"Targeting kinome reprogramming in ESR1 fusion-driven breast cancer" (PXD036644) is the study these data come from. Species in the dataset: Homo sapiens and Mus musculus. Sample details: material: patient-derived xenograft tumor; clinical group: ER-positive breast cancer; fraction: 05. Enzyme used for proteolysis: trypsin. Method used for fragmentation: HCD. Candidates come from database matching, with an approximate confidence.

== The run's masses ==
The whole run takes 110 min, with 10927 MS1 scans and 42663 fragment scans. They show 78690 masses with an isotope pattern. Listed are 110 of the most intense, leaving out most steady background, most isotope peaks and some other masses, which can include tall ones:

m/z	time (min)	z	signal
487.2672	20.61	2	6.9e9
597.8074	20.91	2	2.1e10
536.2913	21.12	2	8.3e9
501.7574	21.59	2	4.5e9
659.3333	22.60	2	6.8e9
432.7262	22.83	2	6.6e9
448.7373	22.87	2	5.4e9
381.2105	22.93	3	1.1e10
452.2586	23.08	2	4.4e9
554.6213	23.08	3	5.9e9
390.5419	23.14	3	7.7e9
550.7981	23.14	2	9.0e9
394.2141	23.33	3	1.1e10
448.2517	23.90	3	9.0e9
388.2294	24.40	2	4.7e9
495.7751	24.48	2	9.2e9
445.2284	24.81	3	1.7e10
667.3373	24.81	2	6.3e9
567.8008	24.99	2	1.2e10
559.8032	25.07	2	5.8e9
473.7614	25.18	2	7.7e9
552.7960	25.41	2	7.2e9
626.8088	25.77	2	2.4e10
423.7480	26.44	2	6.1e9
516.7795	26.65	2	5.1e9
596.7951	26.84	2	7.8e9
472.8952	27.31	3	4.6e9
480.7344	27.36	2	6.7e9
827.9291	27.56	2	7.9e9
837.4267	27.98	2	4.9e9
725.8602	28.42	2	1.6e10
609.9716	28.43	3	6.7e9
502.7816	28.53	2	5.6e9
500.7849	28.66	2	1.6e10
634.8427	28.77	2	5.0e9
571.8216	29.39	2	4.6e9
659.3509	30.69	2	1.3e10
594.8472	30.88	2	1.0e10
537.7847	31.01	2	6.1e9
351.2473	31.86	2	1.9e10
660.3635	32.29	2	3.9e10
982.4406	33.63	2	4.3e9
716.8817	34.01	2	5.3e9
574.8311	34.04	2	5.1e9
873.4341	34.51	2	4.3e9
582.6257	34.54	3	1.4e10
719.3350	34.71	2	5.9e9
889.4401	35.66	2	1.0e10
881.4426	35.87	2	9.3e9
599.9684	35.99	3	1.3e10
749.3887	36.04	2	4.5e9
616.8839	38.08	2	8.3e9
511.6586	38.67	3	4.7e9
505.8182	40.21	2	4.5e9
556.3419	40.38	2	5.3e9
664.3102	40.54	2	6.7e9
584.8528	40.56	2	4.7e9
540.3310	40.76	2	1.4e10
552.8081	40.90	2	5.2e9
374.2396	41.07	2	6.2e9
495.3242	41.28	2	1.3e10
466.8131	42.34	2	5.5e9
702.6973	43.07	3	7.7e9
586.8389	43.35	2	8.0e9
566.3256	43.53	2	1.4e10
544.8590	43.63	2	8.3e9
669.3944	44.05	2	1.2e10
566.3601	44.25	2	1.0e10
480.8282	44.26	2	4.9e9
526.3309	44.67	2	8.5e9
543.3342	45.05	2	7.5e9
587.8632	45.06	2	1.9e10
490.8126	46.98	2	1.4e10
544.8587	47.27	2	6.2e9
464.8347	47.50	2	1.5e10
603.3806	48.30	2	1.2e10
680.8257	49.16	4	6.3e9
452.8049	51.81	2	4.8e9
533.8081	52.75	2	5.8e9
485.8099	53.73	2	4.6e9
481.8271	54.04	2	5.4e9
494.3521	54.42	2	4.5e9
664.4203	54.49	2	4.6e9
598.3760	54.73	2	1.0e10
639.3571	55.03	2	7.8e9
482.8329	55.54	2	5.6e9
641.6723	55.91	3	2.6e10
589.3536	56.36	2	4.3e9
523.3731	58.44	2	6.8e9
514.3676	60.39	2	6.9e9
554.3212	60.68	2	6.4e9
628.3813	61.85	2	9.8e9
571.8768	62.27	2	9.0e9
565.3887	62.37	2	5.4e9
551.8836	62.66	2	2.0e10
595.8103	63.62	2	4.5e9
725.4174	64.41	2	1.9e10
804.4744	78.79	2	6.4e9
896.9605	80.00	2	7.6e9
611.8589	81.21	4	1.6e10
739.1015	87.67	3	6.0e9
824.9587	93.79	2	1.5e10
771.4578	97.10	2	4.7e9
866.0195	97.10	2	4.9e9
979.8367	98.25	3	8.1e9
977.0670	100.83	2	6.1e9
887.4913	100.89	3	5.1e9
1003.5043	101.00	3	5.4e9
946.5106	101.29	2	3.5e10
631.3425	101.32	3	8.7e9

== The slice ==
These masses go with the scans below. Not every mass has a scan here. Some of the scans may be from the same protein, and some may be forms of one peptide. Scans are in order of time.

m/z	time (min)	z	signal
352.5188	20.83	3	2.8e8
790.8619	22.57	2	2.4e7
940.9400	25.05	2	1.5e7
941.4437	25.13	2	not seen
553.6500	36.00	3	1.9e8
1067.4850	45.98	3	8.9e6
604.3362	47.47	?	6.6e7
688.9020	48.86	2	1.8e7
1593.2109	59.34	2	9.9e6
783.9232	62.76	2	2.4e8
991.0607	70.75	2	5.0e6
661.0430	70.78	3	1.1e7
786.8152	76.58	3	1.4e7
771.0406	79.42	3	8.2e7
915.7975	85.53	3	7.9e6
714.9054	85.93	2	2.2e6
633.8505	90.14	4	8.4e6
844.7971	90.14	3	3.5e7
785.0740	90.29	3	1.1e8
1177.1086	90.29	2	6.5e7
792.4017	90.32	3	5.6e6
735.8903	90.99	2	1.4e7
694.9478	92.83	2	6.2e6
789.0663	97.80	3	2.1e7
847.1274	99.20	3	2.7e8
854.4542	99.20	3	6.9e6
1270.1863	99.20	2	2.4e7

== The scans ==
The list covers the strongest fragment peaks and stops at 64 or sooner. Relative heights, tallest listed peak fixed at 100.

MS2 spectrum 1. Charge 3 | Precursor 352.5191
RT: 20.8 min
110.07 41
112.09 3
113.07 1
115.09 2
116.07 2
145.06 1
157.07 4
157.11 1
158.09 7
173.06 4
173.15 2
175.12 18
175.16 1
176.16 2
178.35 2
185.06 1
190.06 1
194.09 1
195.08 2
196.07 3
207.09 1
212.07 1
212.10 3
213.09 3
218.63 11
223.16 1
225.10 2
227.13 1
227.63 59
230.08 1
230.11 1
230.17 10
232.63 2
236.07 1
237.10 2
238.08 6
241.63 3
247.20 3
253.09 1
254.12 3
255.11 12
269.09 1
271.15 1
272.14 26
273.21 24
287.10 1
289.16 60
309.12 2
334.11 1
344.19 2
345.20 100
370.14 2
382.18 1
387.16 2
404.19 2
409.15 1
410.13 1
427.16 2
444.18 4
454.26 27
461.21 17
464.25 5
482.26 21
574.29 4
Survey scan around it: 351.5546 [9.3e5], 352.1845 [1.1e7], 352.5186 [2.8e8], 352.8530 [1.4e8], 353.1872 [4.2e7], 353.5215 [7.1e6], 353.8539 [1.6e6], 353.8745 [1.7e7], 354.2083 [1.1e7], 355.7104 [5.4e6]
Peak annotations: 175.12 [y1]; 289.16 [y2]; 404.19 [y3]; 461.21 [y4]; 574.29 [y5]; 345.20 [b1]; 482.26 [b2]; 241.63 [b2^2+]; 157.11 [y1-H2O]; 158.09 [y1-NH3]; 271.15 [y2-H2O]; 272.14 [y2-NH3]; 387.16 [y3-NH3]; 444.18 [y4-NH3]; 464.25 [b2-H2O]; 232.63 [b2-H2O^2+]; 454.26 [a2]; 145.06 [int GD-CO]; 173.06 [int GD]; 230.08 [int DN]; 287.10 [int GDN]; 110.07 [immonium H]; 112.09 [immonium R-NH3]; 230.17 [intact tag]
Candidates, best first:
1. (tmt)-DHLGDNR	99%

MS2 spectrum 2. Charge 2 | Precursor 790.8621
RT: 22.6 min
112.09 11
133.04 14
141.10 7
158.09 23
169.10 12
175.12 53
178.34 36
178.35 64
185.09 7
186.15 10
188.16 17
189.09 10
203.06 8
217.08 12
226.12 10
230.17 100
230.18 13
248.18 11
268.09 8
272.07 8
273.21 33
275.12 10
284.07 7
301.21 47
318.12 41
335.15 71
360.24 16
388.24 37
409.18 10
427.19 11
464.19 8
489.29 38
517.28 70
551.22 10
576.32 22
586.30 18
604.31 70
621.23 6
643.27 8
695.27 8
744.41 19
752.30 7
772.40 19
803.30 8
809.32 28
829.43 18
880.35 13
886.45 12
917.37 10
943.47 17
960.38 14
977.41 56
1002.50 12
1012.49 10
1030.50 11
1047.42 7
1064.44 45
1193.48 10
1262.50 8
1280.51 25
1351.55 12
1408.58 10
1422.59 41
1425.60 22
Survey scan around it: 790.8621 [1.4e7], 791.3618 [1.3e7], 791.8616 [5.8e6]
Peak annotations: 175.12 [y1]; 335.15 [y2]; 464.19 [y3]; 551.22 [y4]; 695.27 [y6]; 752.30 [y7]; 809.32 [y8]; 880.35 [y9]; 977.41 [y10]; 1064.44 [y11]; 1193.48 [y12]; 1280.51 [y13]; 301.21 [b1]; 388.24 [b2]; 517.28 [b3]; 604.31 [b4]; 772.40 [b6]; 829.43 [b7]; 886.45 [b8]; 943.47 [b9]; 1030.50 [b10]; 158.09 [y1-NH3]; 318.12 [y2-NH3]; 621.23 [y5-NH3]; 960.38 [y10-NH3]; 1047.42 [y11-NH3]; 1262.50 [y13-H2O]; 586.30 [b4-H2O]; 1012.49 [b10-H2O]; 273.21 [a1]; 360.24 [a2]; 489.29 [a3]; 576.32 [a4]; 744.41 [a6]; 1002.50 [a10]; 141.10 [int PA-CO]; 169.10 [int PA]; 185.09 [int SP]; 189.09 [int SE-CO]; 217.08 [int SE]; 226.12 [int PAG]; 427.19 [int PAGGGS]; 112.09 [immonium R-NH3]; 133.04 [immonium C(cam)]; 230.17 [intact tag]
Candidates, best first:
1. (tmt)-ASESPAGGGSSEC(cam)R	99%

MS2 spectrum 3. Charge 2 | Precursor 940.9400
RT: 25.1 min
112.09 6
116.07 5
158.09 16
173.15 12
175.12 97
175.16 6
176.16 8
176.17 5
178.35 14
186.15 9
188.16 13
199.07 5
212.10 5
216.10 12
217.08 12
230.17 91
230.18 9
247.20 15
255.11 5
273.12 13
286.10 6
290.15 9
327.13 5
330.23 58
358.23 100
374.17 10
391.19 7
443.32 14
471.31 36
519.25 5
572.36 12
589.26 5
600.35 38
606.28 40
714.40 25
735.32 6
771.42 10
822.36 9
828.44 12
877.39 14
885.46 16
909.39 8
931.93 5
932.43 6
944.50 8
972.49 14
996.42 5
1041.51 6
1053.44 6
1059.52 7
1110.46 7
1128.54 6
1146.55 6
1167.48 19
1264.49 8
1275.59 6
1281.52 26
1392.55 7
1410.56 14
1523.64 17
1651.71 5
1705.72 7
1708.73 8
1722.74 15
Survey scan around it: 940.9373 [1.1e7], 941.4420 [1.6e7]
Peak annotations: 175.12 [y1]; 290.15 [y2]; 391.19 [y3]; 519.25 [y4]; 606.28 [y5]; 735.32 [y6]; 822.36 [y7]; 909.39 [y8]; 996.42 [y9]; 1053.44 [y10]; 1110.46 [y11]; 1167.48 [y12]; 1281.52 [y13]; 1410.56 [y14]; 1523.64 [y15]; 358.23 [b1]; 471.31 [b2]; 600.35 [b3]; 714.40 [b4]; 771.42 [b5]; 828.44 [b6]; 885.46 [b7]; 972.49 [b8]; 1059.52 [b9]; 1146.55 [b10]; 1275.59 [b11]; 158.09 [y1-NH3]; 273.12 [y2-NH3]; 374.17 [y3-NH3]; 589.26 [y5-NH3]; 1264.49 [y13-NH3]; 1392.55 [y14-H2O]; 1041.51 [b9-H2O]; 1128.54 [b10-H2O]; 330.23 [a1]; 443.32 [a2]; 572.36 [a3]; 944.50 [a8]; 931.93 [precursor-H2O^2+]; 932.43 [precursor-NH3^2+]; 199.07 [int SE-H2O]; 216.10 [int SQ]; 217.08 [int SE]; 112.09 [immonium R-NH3]; 230.17 [intact tag]
Candidates, best first:
1. (tmt)-QLENGGGSSSESQTDR	99%

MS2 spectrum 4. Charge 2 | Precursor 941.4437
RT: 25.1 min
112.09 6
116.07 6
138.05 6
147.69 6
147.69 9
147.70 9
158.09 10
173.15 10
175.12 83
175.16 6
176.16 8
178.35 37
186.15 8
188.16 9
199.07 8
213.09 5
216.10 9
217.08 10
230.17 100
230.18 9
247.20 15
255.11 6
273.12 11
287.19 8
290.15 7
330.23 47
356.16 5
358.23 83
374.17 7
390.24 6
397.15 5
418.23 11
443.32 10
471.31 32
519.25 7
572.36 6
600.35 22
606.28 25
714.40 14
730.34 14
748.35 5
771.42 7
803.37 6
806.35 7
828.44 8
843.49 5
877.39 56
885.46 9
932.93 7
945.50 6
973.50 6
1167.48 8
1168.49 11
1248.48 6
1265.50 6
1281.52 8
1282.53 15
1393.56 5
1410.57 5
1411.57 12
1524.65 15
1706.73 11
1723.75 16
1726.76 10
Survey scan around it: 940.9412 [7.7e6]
Peak annotations: 175.12 [y1]; 290.15 [y2]; 519.25 [y4]; 606.28 [y5]; 1167.48 [y12]; 1281.52 [y13]; 1410.57 [y14]; 358.23 [b1]; 471.31 [b2]; 600.35 [b3]; 714.40 [b4]; 771.42 [b5]; 828.44 [b6]; 885.46 [b7]; 158.09 [y1-NH3]; 273.12 [y2-NH3]; 374.17 [y3-NH3]; 1393.56 [y14-NH3]; 330.23 [a1]; 443.32 [a2]; 572.36 [a3]; 199.07 [int SE-H2O]; 216.10 [int SQ]; 217.08 [int SE]; 112.09 [immonium R-NH3]; 230.17 [intact tag]; 1168.49 [y12 M+1]; 1282.53 [y13 M+1]; 1411.57 [y14 M+1]
Candidates, best first:
1. (tmt)-QLENGGGSSSESQTDR at M+1	99%

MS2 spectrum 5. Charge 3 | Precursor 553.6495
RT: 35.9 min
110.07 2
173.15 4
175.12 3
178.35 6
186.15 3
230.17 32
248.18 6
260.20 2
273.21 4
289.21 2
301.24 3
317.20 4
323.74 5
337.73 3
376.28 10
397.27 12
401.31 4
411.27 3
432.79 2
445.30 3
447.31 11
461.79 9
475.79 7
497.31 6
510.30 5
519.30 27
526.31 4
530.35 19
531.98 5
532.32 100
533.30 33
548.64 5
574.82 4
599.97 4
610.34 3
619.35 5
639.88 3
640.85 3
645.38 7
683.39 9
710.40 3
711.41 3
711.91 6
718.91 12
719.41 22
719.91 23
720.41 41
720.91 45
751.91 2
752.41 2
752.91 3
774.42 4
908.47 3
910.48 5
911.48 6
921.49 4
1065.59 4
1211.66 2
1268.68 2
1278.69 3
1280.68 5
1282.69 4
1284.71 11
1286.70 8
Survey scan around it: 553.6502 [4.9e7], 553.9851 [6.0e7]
Peak annotations: 376.28 [y1]; 447.31 [y2]; 317.20 [b1]; 337.73 [b2^2+]; 411.27 [b3^2+]; 475.79 [b4^2+]; 1065.59 [b5]; 533.30 [b5^2+]; 530.35 [y3-CH4SO]; 645.38 [y4-CH4SO]; 774.42 [y5-CH4SO]; 921.49 [y6-CH4SO]; 289.21 [a1]; 532.32 [precursor-CH4SO^3+]; 230.17 [intact tag]
Candidates, best first:
1. (tmt)-SK(tmt)FEDM(ox)AK(tmt)	85%
2. (tmt)-SK(tmt)FDEM(ox)AK(tmt)	5%
The evidence is split between these peptides.

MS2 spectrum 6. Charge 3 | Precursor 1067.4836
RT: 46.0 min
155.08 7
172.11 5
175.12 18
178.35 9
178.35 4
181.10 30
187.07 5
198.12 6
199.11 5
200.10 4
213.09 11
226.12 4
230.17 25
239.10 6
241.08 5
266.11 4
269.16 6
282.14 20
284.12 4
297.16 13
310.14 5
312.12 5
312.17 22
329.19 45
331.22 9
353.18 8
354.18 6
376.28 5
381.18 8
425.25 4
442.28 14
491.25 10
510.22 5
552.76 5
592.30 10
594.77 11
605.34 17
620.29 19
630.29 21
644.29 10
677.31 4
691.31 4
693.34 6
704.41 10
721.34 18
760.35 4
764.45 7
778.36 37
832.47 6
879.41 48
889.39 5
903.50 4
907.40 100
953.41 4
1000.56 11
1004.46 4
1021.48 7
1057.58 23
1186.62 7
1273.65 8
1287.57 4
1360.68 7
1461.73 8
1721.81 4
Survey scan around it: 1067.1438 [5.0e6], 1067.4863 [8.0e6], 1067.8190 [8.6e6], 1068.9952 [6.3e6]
Peak annotations: 175.12 [y1]; 329.19 [y3]; 442.28 [y4]; 605.34 [y5]; 704.41 [y6]; 832.47 [y7]; 903.50 [y8]; 1000.56 [y9]; 1057.58 [y10]; 1186.62 [y11]; 1273.65 [y12]; 1360.68 [y13]; 1461.73 [y14]; 331.22 [b1]; 491.25 [b2]; 620.29 [b3]; 721.34 [b4]; 778.36 [b5]; 907.40 [b6]; 1004.46 [b7]; 312.17 [y3-NH3]; 425.25 [y4-NH3]; 760.35 [b5-H2O]; 889.39 [b6-H2O]; 1287.57 [b10-CH4SO]; 592.30 [a3]; 693.34 [a4]; 879.41 [a6]; 155.08 [int GP]; 172.11 [int AQ-CO]; 187.07 [int GE]; 200.10 [int AQ]; 226.12 [int GPA]; 266.11 [int GEP-H2O]; 284.12 [int GEP]; 297.16 [int PAQ]; 354.18 [int GPAQ]; 230.17 [intact tag]
Candidates, best first:
1. (tmt)-TC(cam)ETGEPM(ox)EAESGDTSSEGPAQVYLPGR	90%

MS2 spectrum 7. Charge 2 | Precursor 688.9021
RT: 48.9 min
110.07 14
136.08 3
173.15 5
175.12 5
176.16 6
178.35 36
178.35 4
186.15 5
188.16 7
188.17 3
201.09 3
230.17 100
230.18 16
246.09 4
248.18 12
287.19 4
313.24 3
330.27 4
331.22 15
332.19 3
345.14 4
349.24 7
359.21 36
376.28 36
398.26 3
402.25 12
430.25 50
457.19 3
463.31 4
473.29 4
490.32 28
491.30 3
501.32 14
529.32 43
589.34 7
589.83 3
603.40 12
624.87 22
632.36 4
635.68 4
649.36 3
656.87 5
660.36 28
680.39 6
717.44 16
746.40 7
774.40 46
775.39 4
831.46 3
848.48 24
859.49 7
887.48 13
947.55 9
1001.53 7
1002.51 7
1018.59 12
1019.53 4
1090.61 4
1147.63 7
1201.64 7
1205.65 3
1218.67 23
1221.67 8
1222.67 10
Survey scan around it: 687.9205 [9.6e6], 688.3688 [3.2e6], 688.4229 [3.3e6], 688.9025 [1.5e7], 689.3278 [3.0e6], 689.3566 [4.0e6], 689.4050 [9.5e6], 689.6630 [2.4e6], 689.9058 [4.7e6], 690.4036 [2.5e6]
Peak annotations: 376.28 [y1]; 490.32 [y2]; 603.40 [y3]; 717.44 [y4]; 848.48 [y5]; 947.55 [y6]; 1018.59 [y7]; 359.21 [b1]; 430.25 [b2]; 529.32 [b3]; 660.36 [b4]; 774.40 [b5]; 887.48 [b6]; 1001.53 [b7]; 473.29 [y2-NH3]; 831.46 [y5-NH3]; 331.22 [a1]; 402.25 [a2]; 501.32 [a3]; 632.36 [a4]; 746.40 [a5]; 859.49 [a6]; 680.39 [precursor-NH3^2+]; 246.09 [int MN]; 230.17 [intact tag]
Candidates, best first:
1. (tmt)-EAVMNINK(tmt)	99%

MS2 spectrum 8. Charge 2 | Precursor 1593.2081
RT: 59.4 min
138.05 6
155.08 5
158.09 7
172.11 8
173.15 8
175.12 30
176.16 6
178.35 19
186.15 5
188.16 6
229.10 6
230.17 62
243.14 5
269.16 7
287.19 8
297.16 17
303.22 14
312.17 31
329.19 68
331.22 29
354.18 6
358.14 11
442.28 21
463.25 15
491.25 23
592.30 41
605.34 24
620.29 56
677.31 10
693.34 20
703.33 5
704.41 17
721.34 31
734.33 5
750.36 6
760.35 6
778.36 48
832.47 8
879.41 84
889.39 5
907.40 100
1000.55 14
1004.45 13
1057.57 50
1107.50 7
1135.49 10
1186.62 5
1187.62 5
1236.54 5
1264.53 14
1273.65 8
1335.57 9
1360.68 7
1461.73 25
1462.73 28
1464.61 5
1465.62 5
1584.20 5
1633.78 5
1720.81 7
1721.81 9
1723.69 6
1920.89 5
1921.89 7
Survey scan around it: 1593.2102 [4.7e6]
Peak annotations: 175.12 [y1]; 329.19 [y3]; 442.28 [y4]; 605.34 [y5]; 704.41 [y6]; 832.47 [y7]; 1000.55 [y9]; 1057.57 [y10]; 1186.62 [y11]; 1273.65 [y12]; 1360.68 [y13]; 1461.73 [y14]; 1633.78 [y16]; 1720.81 [y17]; 1920.89 [y19]; 331.22 [b1]; 491.25 [b2]; 620.29 [b3]; 721.34 [b4]; 778.36 [b5]; 907.40 [b6]; 1004.45 [b7]; 1135.49 [b8]; 1264.53 [b9]; 1335.57 [b10]; 1464.61 [b11]; 1723.69 [b14]; 158.09 [y1-NH3]; 312.17 [y3-NH3]; 703.33 [b4-H2O]; 760.35 [b5-H2O]; 889.39 [b6-H2O]; 303.22 [a1]; 463.25 [a2]; 592.30 [a3]; 693.34 [a4]; 750.36 [a5]; 879.41 [a6]; 1107.50 [a8]; 1236.54 [a9]; 1584.20 [precursor-NH3^2+]; 155.08 [int GP]; 229.10 [int PM]; 297.16 [int PAQ]; 354.18 [int GPAQ]; 358.14 [int EPM]; 230.17 [intact tag]; 1187.62 [y11 M+1]; 1462.73 [y14 M+1]; 1465.62 [b11 M+1]; 1721.81 [y17 M+1]; 1921.89 [y19 M+1]
Candidates, best first:
1. (tmt)-TC(cam)ETGEPMEAESGDTSSEGPAQVYLPGR at M+1	99%

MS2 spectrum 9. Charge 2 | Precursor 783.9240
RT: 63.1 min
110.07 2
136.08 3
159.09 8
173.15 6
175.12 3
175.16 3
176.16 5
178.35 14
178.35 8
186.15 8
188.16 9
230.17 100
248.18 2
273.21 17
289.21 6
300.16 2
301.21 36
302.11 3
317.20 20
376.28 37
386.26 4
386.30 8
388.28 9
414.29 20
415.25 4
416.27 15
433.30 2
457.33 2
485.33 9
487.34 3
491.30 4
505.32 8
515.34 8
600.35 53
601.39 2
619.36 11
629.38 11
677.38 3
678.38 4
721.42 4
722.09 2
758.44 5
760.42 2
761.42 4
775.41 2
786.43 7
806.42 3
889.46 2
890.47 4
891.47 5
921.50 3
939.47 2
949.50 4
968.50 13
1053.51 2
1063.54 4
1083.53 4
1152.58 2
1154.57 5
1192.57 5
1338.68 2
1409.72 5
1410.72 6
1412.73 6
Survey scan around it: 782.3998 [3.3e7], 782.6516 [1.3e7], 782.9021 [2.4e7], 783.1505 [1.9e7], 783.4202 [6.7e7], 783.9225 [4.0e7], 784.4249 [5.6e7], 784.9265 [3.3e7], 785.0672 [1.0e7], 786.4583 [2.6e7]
Peak annotations: nothing assigned
Candidates, best first: unidentified
Several fragments fit a peptide of similar m/z: (tmt)-AIADWYNEK(tmt)/2 at m/z 784.43, with 376.28 [y1]; 414.29 [b2]; 485.33 [b3]; 505.32 [y2]; 600.35 [b4]; 619.36 [y3]; 786.43 [b5]; 949.50 [b6]; 968.50 [y5]; 1063.54 [b7]; 1083.53 [y6]; 1154.57 [y7]

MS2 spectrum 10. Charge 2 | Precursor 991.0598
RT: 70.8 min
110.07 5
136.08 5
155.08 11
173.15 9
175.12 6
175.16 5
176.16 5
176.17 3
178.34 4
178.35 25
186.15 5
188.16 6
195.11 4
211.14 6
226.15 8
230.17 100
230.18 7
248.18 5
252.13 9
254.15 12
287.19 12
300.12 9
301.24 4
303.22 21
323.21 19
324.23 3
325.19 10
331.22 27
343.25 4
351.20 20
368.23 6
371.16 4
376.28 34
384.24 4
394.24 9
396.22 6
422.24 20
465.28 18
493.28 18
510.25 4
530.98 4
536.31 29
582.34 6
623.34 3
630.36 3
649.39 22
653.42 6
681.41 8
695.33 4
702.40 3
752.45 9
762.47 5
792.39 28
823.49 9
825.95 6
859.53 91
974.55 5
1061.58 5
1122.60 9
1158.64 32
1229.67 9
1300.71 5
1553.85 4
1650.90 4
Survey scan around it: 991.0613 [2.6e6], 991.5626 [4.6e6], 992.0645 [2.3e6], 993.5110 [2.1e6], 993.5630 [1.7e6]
Peak annotations: 376.28 [y1]; 536.31 [y2]; 649.39 [y3]; 762.47 [y4]; 859.53 [y5]; 974.55 [y6]; 1061.58 [y7]; 1158.64 [y8]; 1229.67 [y9]; 1300.71 [y10]; 1553.85 [y13]; 1650.90 [y14]; 825.95 [y14^2+]; 331.22 [b1]; 582.34 [b4]; 681.41 [b5]; 752.45 [b6]; 823.49 [b7]; 1122.60 [b10]; 303.22 [a1]; 653.42 [a5]; 155.08 [int PG]; 195.11 [int PP]; 211.14 [int PL]; 252.13 [int PPG]; 254.15 [int PGV]; 300.12 [int PSD]; 324.23 [int PLL]; 325.19 [int PGVA]; 351.20 [int PPGV]; 371.16 [int APSD]; 396.22 [int PGVAA]; 422.24 [int PPGVA]; 493.28 [int PPGVAA]; 510.25 [int PSDPL]; 623.34 [int PSDPLL]; 230.17 [intact tag]
Candidates, best first:
1. (tmt)-TPPGVAAPSDPLLC(cam)K(tmt)	99%

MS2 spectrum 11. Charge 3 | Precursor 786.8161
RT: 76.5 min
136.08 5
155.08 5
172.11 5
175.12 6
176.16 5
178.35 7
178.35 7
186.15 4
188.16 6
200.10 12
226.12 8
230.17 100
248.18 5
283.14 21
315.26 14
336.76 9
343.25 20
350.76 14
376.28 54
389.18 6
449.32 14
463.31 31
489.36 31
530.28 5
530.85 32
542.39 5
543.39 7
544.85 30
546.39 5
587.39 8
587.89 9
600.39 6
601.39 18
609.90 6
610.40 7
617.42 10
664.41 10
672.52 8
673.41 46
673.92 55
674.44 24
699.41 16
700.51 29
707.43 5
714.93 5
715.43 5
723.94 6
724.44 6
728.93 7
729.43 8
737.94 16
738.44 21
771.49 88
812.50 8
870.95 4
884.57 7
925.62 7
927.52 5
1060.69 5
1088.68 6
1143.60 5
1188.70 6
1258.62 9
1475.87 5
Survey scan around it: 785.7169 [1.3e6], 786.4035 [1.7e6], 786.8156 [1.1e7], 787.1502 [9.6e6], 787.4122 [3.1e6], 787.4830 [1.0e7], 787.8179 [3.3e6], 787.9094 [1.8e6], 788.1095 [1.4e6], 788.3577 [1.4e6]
Peak annotations: 376.28 [y1]; 489.36 [y2]; 617.42 [y3]; 601.39 [y9^2+]; 600.39 [y3-NH3]; 230.17 [intact tag]
Candidates, best first:
1. (tmt)-K(tmt)NPMVETLGTVLQLK(tmt)	20%
2. (tmt)-LLMALLEK(tmt)SAVP(ox)NQK(tmt)	20%
3. something unlisted	60%
The evidence is split between these peptides.

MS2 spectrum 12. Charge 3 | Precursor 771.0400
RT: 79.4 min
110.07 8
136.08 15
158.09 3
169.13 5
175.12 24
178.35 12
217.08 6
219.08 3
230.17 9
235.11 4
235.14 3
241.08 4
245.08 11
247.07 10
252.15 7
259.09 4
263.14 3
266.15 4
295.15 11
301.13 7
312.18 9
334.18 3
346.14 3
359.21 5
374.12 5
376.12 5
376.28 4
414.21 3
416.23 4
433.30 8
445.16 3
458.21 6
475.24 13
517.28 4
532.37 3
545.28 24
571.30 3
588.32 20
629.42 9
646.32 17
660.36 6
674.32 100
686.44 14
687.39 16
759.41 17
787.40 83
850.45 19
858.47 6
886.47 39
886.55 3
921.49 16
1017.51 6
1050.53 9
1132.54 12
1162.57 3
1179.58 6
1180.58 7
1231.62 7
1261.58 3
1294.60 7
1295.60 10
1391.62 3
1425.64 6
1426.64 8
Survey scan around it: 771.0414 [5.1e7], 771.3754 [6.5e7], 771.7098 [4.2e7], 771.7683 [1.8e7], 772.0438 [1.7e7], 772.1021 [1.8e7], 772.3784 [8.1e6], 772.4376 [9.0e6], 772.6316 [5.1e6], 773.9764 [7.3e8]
Peak annotations: 175.12 [y1]; 312.18 [y2]; 475.24 [y3]; 588.32 [y4]; 687.39 [y5]; 850.45 [y6]; 921.49 [y7]; 1050.53 [y8]; 1179.58 [y9]; 1294.60 [y10]; 1425.64 [y11]; 359.21 [b1]; 416.23 [b2]; 545.28 [b3]; 674.32 [b4]; 787.40 [b5]; 886.47 [b6]; 1017.51 [b7]; 1132.54 [b8]; 1261.58 [b9]; 158.09 [y1-NH3]; 295.15 [y2-NH3]; 458.21 [y3-NH3]; 571.30 [y4-NH3]; 517.28 [a3]; 646.32 [a4]; 759.41 [a5]; 858.47 [a6]; 217.08 [int DE-CO]; 219.08 [int MD-CO]; 235.11 [int AY]; 235.14 [int YV-CO]; 241.08 [int EE-H2O]; 245.08 [int DE]; 247.07 [int MD]; 259.09 [int EE]; 263.14 [int YV]; 301.13 [int YH]; 334.18 [int AYV]; 346.14 [int VMD]; 374.12 [int DEE]; 376.12 [int MDE]; 414.21 [int LYH]; 445.16 [int DEEA]; 110.07 [immonium H]; 136.08 [immonium Y]; 230.17 [intact tag]; 1180.58 [y9 M+1]; 1295.60 [y10 M+1]; 1426.64 [y11 M+1]
Candidates, best first:
1. (tmt)-EGEELVMDEEAYVLYHR	99%
Probable co-eluting peptide: (tmt)-MLDAQVQTDPVSIGPVGK(tmt)/3 at m/z 771.77, with 376.28 [y1]; 433.30 [y2]; 532.37 [y3]; 629.42 [y4]; 660.36 [b4]; 686.44 [y5]; 886.55 [y7]; 1231.62 [b9]

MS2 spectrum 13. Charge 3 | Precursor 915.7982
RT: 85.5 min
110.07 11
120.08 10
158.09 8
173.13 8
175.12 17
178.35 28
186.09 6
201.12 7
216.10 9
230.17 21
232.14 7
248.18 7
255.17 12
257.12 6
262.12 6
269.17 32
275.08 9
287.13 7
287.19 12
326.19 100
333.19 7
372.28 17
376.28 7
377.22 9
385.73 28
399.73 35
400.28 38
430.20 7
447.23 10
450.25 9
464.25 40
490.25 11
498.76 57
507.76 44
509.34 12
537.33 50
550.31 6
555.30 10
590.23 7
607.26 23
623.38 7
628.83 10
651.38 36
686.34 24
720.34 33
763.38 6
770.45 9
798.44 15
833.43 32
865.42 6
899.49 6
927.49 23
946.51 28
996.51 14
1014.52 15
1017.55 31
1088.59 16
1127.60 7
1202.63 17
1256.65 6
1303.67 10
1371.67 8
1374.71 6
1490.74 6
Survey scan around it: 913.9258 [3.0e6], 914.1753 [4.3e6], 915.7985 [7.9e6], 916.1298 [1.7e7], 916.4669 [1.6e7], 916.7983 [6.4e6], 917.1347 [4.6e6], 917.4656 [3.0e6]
Peak annotations: 175.12 [y1]; 232.14 [y2]; 333.19 [y3]; 447.23 [y4]; 607.26 [y5]; 720.34 [y6]; 833.43 [y7]; 946.51 [y8]; 1017.55 [y9]; 1088.59 [y10]; 1202.63 [y11]; 1303.67 [y12]; 1374.71 [y13]; 287.19 [b1]; 400.28 [b2]; 537.33 [b3]; 269.17 [b3^2+]; 651.38 [b4]; 326.19 [b4^2+]; 798.44 [b5]; 399.73 [b5^2+]; 927.49 [b6]; 464.25 [b6^2+]; 1014.52 [b7]; 507.76 [b7^2+]; 1127.60 [b8]; 1256.65 [b9]; 628.83 [b9^2+]; 1371.67 [b10]; 686.34 [b10^2+]; 158.09 [y1-NH3]; 430.20 [y4-NH3]; 590.23 [y5-NH3]; 996.51 [b7-H2O]; 498.76 [b7-H2O^2+]; 555.30 [b8-H2O^2+]; 763.38 [b12-H2O^2+]; 372.28 [a2]; 509.34 [a3]; 623.38 [a4]; 770.45 [a5]; 899.49 [a6]; 173.13 [int SI-CO]; 186.09 [int NA]; 201.12 [int SI]; 216.10 [int TN]; 257.12 [int NAA]; 262.12 [int NF]; 275.08 [int C(cam)N]; 287.13 [int ATN]; 110.07 [immonium H]; 120.08 [immonium F]; 230.17 [intact tag]
Candidates, best first:
1. (tmt)-GIHNFESIEDATNAALLLC(cam)NTGR	99%

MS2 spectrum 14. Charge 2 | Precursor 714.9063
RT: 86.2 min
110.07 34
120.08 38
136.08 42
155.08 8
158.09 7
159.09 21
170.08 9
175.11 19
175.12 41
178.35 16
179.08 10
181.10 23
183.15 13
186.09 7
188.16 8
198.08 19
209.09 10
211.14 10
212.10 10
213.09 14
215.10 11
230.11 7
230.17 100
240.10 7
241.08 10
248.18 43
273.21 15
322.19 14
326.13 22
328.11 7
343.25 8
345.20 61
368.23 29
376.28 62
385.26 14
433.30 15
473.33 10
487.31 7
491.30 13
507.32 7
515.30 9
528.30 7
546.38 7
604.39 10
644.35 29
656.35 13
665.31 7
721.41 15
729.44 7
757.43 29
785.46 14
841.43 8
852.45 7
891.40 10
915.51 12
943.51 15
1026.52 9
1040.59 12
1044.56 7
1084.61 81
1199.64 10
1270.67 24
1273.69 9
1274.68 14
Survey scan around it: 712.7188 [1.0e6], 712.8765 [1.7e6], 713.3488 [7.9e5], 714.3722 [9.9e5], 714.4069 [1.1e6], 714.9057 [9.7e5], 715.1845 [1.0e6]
Peak annotations: 175.12 [y1]; 385.26 [y3]; 785.46 [y6]; 1084.61 [y9]; 345.20 [b1]; 515.30 [b3]; 644.35 [b4]; 757.43 [b5]; 943.51 [b6]; 1044.56 [b7]; 158.09 [y1-NH3]; 368.23 [y3-NH3]; 487.31 [a3]; 729.44 [a5]; 915.51 [a6]; 159.09 [immonium W]; 230.17 [intact tag]
Candidates, best first:
1. (tmt)-N(deam)GLELWTPLR	99%

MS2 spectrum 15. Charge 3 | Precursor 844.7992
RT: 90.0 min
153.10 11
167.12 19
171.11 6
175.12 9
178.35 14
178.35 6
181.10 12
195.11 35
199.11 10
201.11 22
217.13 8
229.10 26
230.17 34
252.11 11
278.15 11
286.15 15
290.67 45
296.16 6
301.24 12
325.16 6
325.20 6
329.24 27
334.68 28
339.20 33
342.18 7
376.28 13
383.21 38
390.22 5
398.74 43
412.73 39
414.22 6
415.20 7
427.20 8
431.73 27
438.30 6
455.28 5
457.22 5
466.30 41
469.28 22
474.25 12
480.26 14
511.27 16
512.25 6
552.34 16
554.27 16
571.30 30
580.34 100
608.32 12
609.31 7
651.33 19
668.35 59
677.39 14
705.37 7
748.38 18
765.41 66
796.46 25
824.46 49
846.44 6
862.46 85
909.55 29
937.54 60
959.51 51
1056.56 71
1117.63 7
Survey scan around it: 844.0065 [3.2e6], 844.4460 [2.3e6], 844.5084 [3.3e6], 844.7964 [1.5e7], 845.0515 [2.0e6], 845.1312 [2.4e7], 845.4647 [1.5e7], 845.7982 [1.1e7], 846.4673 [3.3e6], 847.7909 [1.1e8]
Peak annotations: 175.12 [y1]; 474.25 [y4]; 571.30 [y5]; 286.15 [y5^2+]; 668.35 [y6]; 334.68 [y6^2+]; 765.41 [y7]; 383.21 [y7^2+]; 862.46 [y8]; 431.73 [y8^2+]; 959.51 [y9]; 480.26 [y9^2+]; 1056.56 [y10]; 329.24 [b1]; 466.30 [b2]; 580.34 [b3]; 290.67 [b3^2+]; 677.39 [b4]; 339.20 [b4^2+]; 824.46 [b5]; 412.73 [b5^2+]; 937.54 [b6]; 469.28 [b6^2+]; 457.22 [y4-NH3]; 554.27 [y5-NH3]; 651.33 [y6-NH3]; 748.38 [y7-NH3]; 1117.63 [b8-H2O]; 301.24 [a1]; 438.30 [a2]; 552.34 [a3]; 796.46 [a5]; 909.55 [a6]; 167.12 [int PP-CO]; 171.11 [int PT-CO]; 181.10 [int PT-H2O]; 195.11 [int PP]; 199.11 [int PT]; 201.11 [int PM-CO]; 229.10 [int PM]; 252.11 [int HN]; 278.15 [int PTP-H2O]; 296.16 [int PTP]; 342.18 [int PML]; 427.20 [int PTPM]; 230.17 [intact tag]
Candidates, best first:
1. (tmt)-VHNPFLPTPMLPPPPPPPMAR	99%

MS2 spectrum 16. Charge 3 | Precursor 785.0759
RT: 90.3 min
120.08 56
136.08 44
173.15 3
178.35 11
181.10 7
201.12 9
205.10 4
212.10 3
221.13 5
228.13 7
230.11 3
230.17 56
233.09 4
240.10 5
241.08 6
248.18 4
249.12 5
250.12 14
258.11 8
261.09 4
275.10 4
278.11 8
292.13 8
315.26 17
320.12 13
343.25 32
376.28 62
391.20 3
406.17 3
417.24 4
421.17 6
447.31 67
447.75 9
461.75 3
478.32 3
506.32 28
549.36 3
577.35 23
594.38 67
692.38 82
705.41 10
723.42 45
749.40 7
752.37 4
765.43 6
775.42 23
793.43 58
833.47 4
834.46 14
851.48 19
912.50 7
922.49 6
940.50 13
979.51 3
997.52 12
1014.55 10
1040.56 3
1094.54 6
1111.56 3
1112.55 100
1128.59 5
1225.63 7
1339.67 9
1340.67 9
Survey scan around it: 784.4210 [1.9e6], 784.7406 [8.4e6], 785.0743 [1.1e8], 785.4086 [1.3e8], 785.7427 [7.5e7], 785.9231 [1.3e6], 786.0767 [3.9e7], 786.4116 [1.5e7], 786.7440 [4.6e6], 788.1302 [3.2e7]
Peak annotations: 376.28 [y1]; 447.31 [y2]; 594.38 [y3]; 723.42 [y4]; 851.48 [y5]; 1014.55 [y6]; 1128.59 [y7]; 343.25 [b1]; 506.32 [b2]; 577.35 [b3]; 692.38 [b4]; 793.43 [b5]; 940.50 [b6]; 997.52 [b7]; 1112.55 [b8]; 1225.63 [b9]; 1339.67 [b10]; 705.41 [y4-H2O]; 833.47 [y5-H2O]; 834.46 [y5-NH3]; 417.24 [y5-H2O^2+]; 1111.56 [y7-NH3]; 775.42 [b5-H2O]; 922.49 [b6-H2O]; 979.51 [b7-H2O]; 1094.54 [b8-H2O]; 315.26 [a1]; 478.32 [a2]; 549.36 [a3]; 765.43 [a5]; 912.50 [a6]; 205.10 [int FG]; 221.13 [int TF-CO]; 228.13 [int IN]; 230.11 [int QE-CO]; 240.10 [int QE-H2O]; 249.12 [int TF]; 250.12 [int NY-CO]; 258.11 [int QE]; 278.11 [int NY]; 292.13 [int YQ]; 320.12 [int FGD]; 391.20 [int INY]; 406.17 [int NYQ]; 421.17 [int YQE]; 120.08 [immonium F]; 136.08 [immonium Y]; 230.17 [intact tag]; 1340.67 [b10 M+1]
Candidates, best first:
1. (tmt)-IYADTFGDINYQEFAK(tmt)	99%

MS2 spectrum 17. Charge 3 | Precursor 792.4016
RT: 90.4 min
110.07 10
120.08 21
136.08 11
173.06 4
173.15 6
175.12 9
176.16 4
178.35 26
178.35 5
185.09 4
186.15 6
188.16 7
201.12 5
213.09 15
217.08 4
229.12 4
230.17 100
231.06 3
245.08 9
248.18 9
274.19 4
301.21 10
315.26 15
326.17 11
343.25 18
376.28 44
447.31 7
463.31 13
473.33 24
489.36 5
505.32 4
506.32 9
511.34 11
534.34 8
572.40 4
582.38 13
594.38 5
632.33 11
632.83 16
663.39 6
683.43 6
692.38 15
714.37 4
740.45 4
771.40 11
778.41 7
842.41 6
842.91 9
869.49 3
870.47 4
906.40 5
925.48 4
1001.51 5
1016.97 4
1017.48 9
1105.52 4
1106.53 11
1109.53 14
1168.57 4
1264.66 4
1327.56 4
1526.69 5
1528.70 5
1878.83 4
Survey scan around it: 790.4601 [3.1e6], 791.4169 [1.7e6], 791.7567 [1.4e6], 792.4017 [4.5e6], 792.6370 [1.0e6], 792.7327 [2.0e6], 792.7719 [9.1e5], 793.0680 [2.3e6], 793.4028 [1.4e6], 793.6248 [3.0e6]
Peak annotations: 376.28 [y1]; 447.31 [y2]; 594.38 [y3]; 842.41 [y12^2+]; 1016.97 [y15^2+]; 343.25 [b1]; 506.32 [b2]; 692.38 [b4]; 315.26 [a1]; 120.08 [immonium F]; 136.08 [immonium Y]; 230.17 [intact tag]; 842.91 [y12^2+ M+1]; 1017.48 [y15^2+ M+1]
Candidates, best first:
1. (tmt)-IYADTFGDINYQEFAK(tmt) with a sodium ion in place of a proton (+21.982 Da); the site is not settled	40%
2. something unlisted	60%

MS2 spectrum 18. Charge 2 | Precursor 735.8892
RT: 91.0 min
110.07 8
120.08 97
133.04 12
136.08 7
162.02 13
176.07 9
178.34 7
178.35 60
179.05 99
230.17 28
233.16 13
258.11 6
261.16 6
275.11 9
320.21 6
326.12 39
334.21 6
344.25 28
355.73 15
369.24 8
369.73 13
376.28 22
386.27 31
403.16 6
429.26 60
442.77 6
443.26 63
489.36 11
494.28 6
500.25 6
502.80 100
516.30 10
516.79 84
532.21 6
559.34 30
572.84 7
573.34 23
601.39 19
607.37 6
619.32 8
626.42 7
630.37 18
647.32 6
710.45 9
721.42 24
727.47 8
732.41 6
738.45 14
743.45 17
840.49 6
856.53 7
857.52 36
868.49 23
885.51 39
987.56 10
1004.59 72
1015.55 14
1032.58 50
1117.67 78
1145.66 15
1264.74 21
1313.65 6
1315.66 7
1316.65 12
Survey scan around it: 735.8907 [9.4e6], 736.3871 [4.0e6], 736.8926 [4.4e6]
Peak annotations: 179.05 [y1]; 326.12 [y2]; 386.27 [b1]; 738.45 [b5]; 369.73 [b5^2+]; 885.51 [b6]; 443.26 [b6^2+]; 1032.58 [b7]; 516.79 [b7^2+]; 1145.66 [b8]; 573.34 [b8^2+]; 721.42 [b5-NH3]; 868.49 [b6-NH3]; 1015.55 [b7-NH3]; 710.45 [a5]; 857.52 [a6]; 1004.59 [a7]; 1117.67 [a8]; 233.16 [int FL-CO]; 261.16 [int FL]; 500.25 [int PPSAF]; 647.32 [int PPSAFF]; 120.08 [immonium F]; 133.04 [immonium C(cam)]; 230.17 [intact tag]
Candidates, best first:
1. (tmt)-RPPSAFFLFC(cam)	99%

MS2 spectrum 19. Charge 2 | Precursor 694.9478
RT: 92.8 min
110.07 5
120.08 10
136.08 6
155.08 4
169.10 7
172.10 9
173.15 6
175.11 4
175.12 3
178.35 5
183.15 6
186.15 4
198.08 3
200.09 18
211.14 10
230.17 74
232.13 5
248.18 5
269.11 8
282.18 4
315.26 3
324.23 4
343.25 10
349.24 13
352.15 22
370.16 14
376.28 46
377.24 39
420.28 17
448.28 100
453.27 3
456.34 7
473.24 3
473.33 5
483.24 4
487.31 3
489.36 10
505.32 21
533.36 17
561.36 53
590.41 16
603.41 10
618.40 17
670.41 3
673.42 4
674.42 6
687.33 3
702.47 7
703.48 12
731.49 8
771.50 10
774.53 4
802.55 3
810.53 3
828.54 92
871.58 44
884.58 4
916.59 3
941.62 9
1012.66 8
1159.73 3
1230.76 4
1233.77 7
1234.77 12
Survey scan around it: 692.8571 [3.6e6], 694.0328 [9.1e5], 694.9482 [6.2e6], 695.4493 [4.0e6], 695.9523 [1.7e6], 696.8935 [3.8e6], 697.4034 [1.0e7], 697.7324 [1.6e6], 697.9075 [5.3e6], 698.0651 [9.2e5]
Peak annotations: 376.28 [y1]; 505.32 [y2]; 618.40 [y3]; 731.49 [y4]; 343.25 [b1]; 456.34 [b2]; 771.50 [b5]; 884.58 [b6]; 487.31 [y2-H2O]; 315.26 [a1]; 230.17 [intact tag]
Candidates, best first:
1. (tmt)-LLMALLEK(tmt)	90%

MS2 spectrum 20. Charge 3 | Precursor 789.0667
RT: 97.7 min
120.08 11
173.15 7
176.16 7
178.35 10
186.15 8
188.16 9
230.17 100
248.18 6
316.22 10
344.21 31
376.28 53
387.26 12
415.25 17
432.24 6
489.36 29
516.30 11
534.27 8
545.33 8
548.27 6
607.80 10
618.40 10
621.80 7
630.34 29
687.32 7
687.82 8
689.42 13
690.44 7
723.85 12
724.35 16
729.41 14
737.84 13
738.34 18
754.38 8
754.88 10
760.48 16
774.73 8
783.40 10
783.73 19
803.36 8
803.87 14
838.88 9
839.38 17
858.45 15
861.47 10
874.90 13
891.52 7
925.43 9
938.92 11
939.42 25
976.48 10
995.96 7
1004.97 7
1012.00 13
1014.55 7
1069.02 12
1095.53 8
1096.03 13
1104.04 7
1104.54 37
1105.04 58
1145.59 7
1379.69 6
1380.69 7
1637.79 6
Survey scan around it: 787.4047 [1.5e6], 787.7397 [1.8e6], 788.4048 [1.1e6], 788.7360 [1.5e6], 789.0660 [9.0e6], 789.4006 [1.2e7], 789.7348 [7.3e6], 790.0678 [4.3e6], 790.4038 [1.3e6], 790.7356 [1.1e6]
Peak annotations: nothing assigned
Candidates, best first: unassigned

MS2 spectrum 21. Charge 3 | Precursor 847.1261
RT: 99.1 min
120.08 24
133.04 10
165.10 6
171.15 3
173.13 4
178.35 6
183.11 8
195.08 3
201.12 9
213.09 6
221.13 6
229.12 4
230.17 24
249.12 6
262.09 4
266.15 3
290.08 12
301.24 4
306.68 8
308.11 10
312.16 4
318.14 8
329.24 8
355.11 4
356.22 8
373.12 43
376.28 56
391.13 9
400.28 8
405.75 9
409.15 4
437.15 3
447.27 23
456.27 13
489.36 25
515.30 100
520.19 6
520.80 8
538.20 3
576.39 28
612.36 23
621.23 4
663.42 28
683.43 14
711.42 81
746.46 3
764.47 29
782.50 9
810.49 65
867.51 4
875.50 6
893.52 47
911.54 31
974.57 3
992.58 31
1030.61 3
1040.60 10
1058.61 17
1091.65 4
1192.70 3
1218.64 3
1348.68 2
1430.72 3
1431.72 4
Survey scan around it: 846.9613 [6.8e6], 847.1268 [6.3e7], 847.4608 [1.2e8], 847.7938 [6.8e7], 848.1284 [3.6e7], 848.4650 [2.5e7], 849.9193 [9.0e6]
Peak annotations: 376.28 [y1]; 489.36 [y2]; 576.39 [y3]; 663.42 [y4]; 764.47 [y5]; 893.52 [y6]; 992.58 [y7]; 1091.65 [y8]; 1192.70 [y9]; 329.24 [b1]; 400.28 [b2]; 515.30 [b3]; 612.36 [b4]; 711.42 [b5]; 810.49 [b6]; 911.54 [b7]; 1058.61 [b8]; 1218.64 [b9]; 746.46 [y5-H2O]; 875.50 [y6-H2O]; 974.57 [y7-H2O]; 1040.60 [b8-H2O]; 1430.72 [b11-H2O]; 301.24 [a1]; 683.43 [a5]; 782.50 [a6]; 1030.61 [a8]; 173.13 [int VT-CO]; 183.11 [int VT-H2O]; 201.12 [int VT]; 213.09 [int DP]; 221.13 [int TF-CO]; 229.12 [int VE]; 249.12 [int TF]; 262.09 [int C(cam)E-CO]; 290.08 [int C(cam)E]; 308.11 [int FC(cam)]; 312.16 [int DPV]; 373.12 [int C(cam)ET-H2O]; 391.13 [int C(cam)ET]; 409.15 [int TFC(cam)]; 437.15 [int FC(cam)E]; 538.20 [int TFC(cam)E]; 120.08 [immonium F]; 133.04 [immonium C(cam)]; 230.17 [intact tag]; 1431.72 [b11-H2O M+1]
Candidates, best first:
1. (tmt)-VADPVVTFC(cam)ETVVETSSLK(tmt)	99%

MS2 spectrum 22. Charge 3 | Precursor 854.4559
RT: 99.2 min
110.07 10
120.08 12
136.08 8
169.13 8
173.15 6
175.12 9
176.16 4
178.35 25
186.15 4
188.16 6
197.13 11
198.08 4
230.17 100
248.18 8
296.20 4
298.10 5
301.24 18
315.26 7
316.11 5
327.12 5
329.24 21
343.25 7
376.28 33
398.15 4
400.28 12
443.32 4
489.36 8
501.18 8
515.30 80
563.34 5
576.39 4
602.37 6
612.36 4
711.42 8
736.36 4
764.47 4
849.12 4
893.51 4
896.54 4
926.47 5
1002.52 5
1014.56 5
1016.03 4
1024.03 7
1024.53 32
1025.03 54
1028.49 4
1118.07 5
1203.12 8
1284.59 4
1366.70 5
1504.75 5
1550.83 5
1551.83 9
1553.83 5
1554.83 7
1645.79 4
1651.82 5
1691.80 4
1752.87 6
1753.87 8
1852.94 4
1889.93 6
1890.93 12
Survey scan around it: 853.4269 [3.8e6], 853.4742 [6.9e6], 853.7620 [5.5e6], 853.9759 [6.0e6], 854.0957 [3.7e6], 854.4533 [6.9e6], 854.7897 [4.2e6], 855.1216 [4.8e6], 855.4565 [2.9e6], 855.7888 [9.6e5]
Compared with scan 21, this peptide measures about 21.99 Da heavier. Recurring here: that scan's b2, b3, b4, b5, y1, y2, y3 and y5. Shifted by that mass: scan 21's y7 to 1014.56.
Peak annotations: 376.28 [y1]; 489.36 [y2]; 576.39 [y3]; 764.47 [y5]; 1014.56 [y7]; 1024.03 [y16^2+]; 329.24 [b1]; 400.28 [b2]; 515.30 [b3]; 612.36 [b4]; 711.42 [b5]; 301.24 [a1]; 296.20 [int PVV]; 120.08 [immonium F]; 230.17 [intact tag]
Candidates, best first:
1. (tmt)-VADPVVTFC(cam)ETVVETSSLK(tmt) plus a sodium ion in place of a proton (+21.982 Da), site not determined	90%

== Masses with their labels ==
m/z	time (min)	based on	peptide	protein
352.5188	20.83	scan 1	(tmt)-DHLGDNR	GRWD1
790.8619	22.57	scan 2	(tmt)-ASESPAGGGSSEC(cam)R	Nup50
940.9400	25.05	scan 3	(tmt)-QLENGGGSSSESQTDR	Nup50
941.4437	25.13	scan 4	(tmt)-QLENGGGSSSESQTDR at M+1	Nup50
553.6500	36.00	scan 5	(tmt)-SK(tmt)FEDM(ox)AK(tmt)	HMGB2
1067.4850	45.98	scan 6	(tmt)-TC(cam)ETGEPM(ox)EAESGDTSSEGPAQVYLPGR	GRWD1
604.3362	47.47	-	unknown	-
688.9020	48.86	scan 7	(tmt)-EAVMNINK(tmt)	Pros1
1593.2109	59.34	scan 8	(tmt)-TC(cam)ETGEPMEAESGDTSSEGPAQVYLPGR at M+1	GRWD1
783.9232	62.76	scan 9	unknown	-
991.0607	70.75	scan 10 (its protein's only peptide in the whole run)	(tmt)-TPPGVAAPSDPLLC(cam)K(tmt)	Rbms2 (rests on one peptide)
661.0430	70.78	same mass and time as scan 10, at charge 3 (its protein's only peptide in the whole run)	(tmt)-TPPGVAAPSDPLLC(cam)K(tmt)	Rbms2 (rests on one peptide)
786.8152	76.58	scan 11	(tmt)-K(tmt)NPMVETLGTVLQLK(tmt) (only a guess)	-
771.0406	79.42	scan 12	(tmt)-EGEELVMDEEAYVLYHR	GRWD1
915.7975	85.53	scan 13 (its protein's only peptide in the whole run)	(tmt)-GIHNFESIEDATNAALLLC(cam)NTGR	EDRF1 (rests on one peptide)
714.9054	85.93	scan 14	(tmt)-N(deam)GLELWTPLR	Pros1
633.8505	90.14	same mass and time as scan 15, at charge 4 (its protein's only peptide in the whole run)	(tmt)-VHNPFLPTPMLPPPPPPPMAR	NFIA (rests on one peptide)
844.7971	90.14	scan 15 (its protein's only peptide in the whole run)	(tmt)-VHNPFLPTPMLPPPPPPPMAR	NFIA (rests on one peptide)
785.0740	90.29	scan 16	(tmt)-IYADTFGDINYQEFAK(tmt)	EFTUD2
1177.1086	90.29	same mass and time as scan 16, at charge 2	(tmt)-IYADTFGDINYQEFAK(tmt)	EFTUD2
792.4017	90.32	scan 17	(tmt)-IYADTFGDINYQEFAK(tmt) plus a sodium ion in place of a proton (+21.982 Da), site not determined (only a guess)	EFTUD2, if the peptide is right
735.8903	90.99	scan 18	(tmt)-RPPSAFFLFC(cam)	HMGB2 (or a close relative)
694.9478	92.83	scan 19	(tmt)-LLMALLEK(tmt)	Fancd2
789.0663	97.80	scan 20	unknown	-
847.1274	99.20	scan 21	(tmt)-VADPVVTFC(cam)ETVVETSSLK(tmt)	EFTUD2
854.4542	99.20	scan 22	(tmt)-VADPVVTFC(cam)ETVVETSSLK(tmt), carrying a sodium ion in place of a proton (+21.982 Da) at an undetermined site	EFTUD2
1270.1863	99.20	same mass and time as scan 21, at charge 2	(tmt)-VADPVVTFC(cam)ETVVETSSLK(tmt)	EFTUD2

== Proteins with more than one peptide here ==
- Scans 1, 6, 8 and 12: 3 peptides of Glutamate-rich WD repeat-containing protein 1 (GRWD1, Q9BQ67). These scans cover residues 10-37, 43-59 and 74-80 of its 446 residues.
- Scans 2, 3 and 4: 2 peptides of Nuclear pore complex protein Nup50 (Nup50, Q9JIH2, Mus musculus). These scans cover residues 199-214 and 319-332 of its 466 residues.
- Scans 5 and 18: 2 peptides of High mobility group protein B2 (HMGB2, P26583). These scans cover residues 58-65 and 97-106 of its 209 residues. 1 of the peptides could also come from a close relative.
- Scans 7 and 14: 2 peptides of Vitamin K-dependent protein S (Pros1, Q08761, Mus musculus). These scans cover residues 402-409 and 581-590 of its 675 residues.
- Scans 16, 21 and 22: 2 peptides of 116 kDa U5 small nuclear ribonucleoprotein component (EFTUD2, Q15029). These scans cover residues 326-341 and 655-673 of its 972 residues. Scan 17 may belong here too.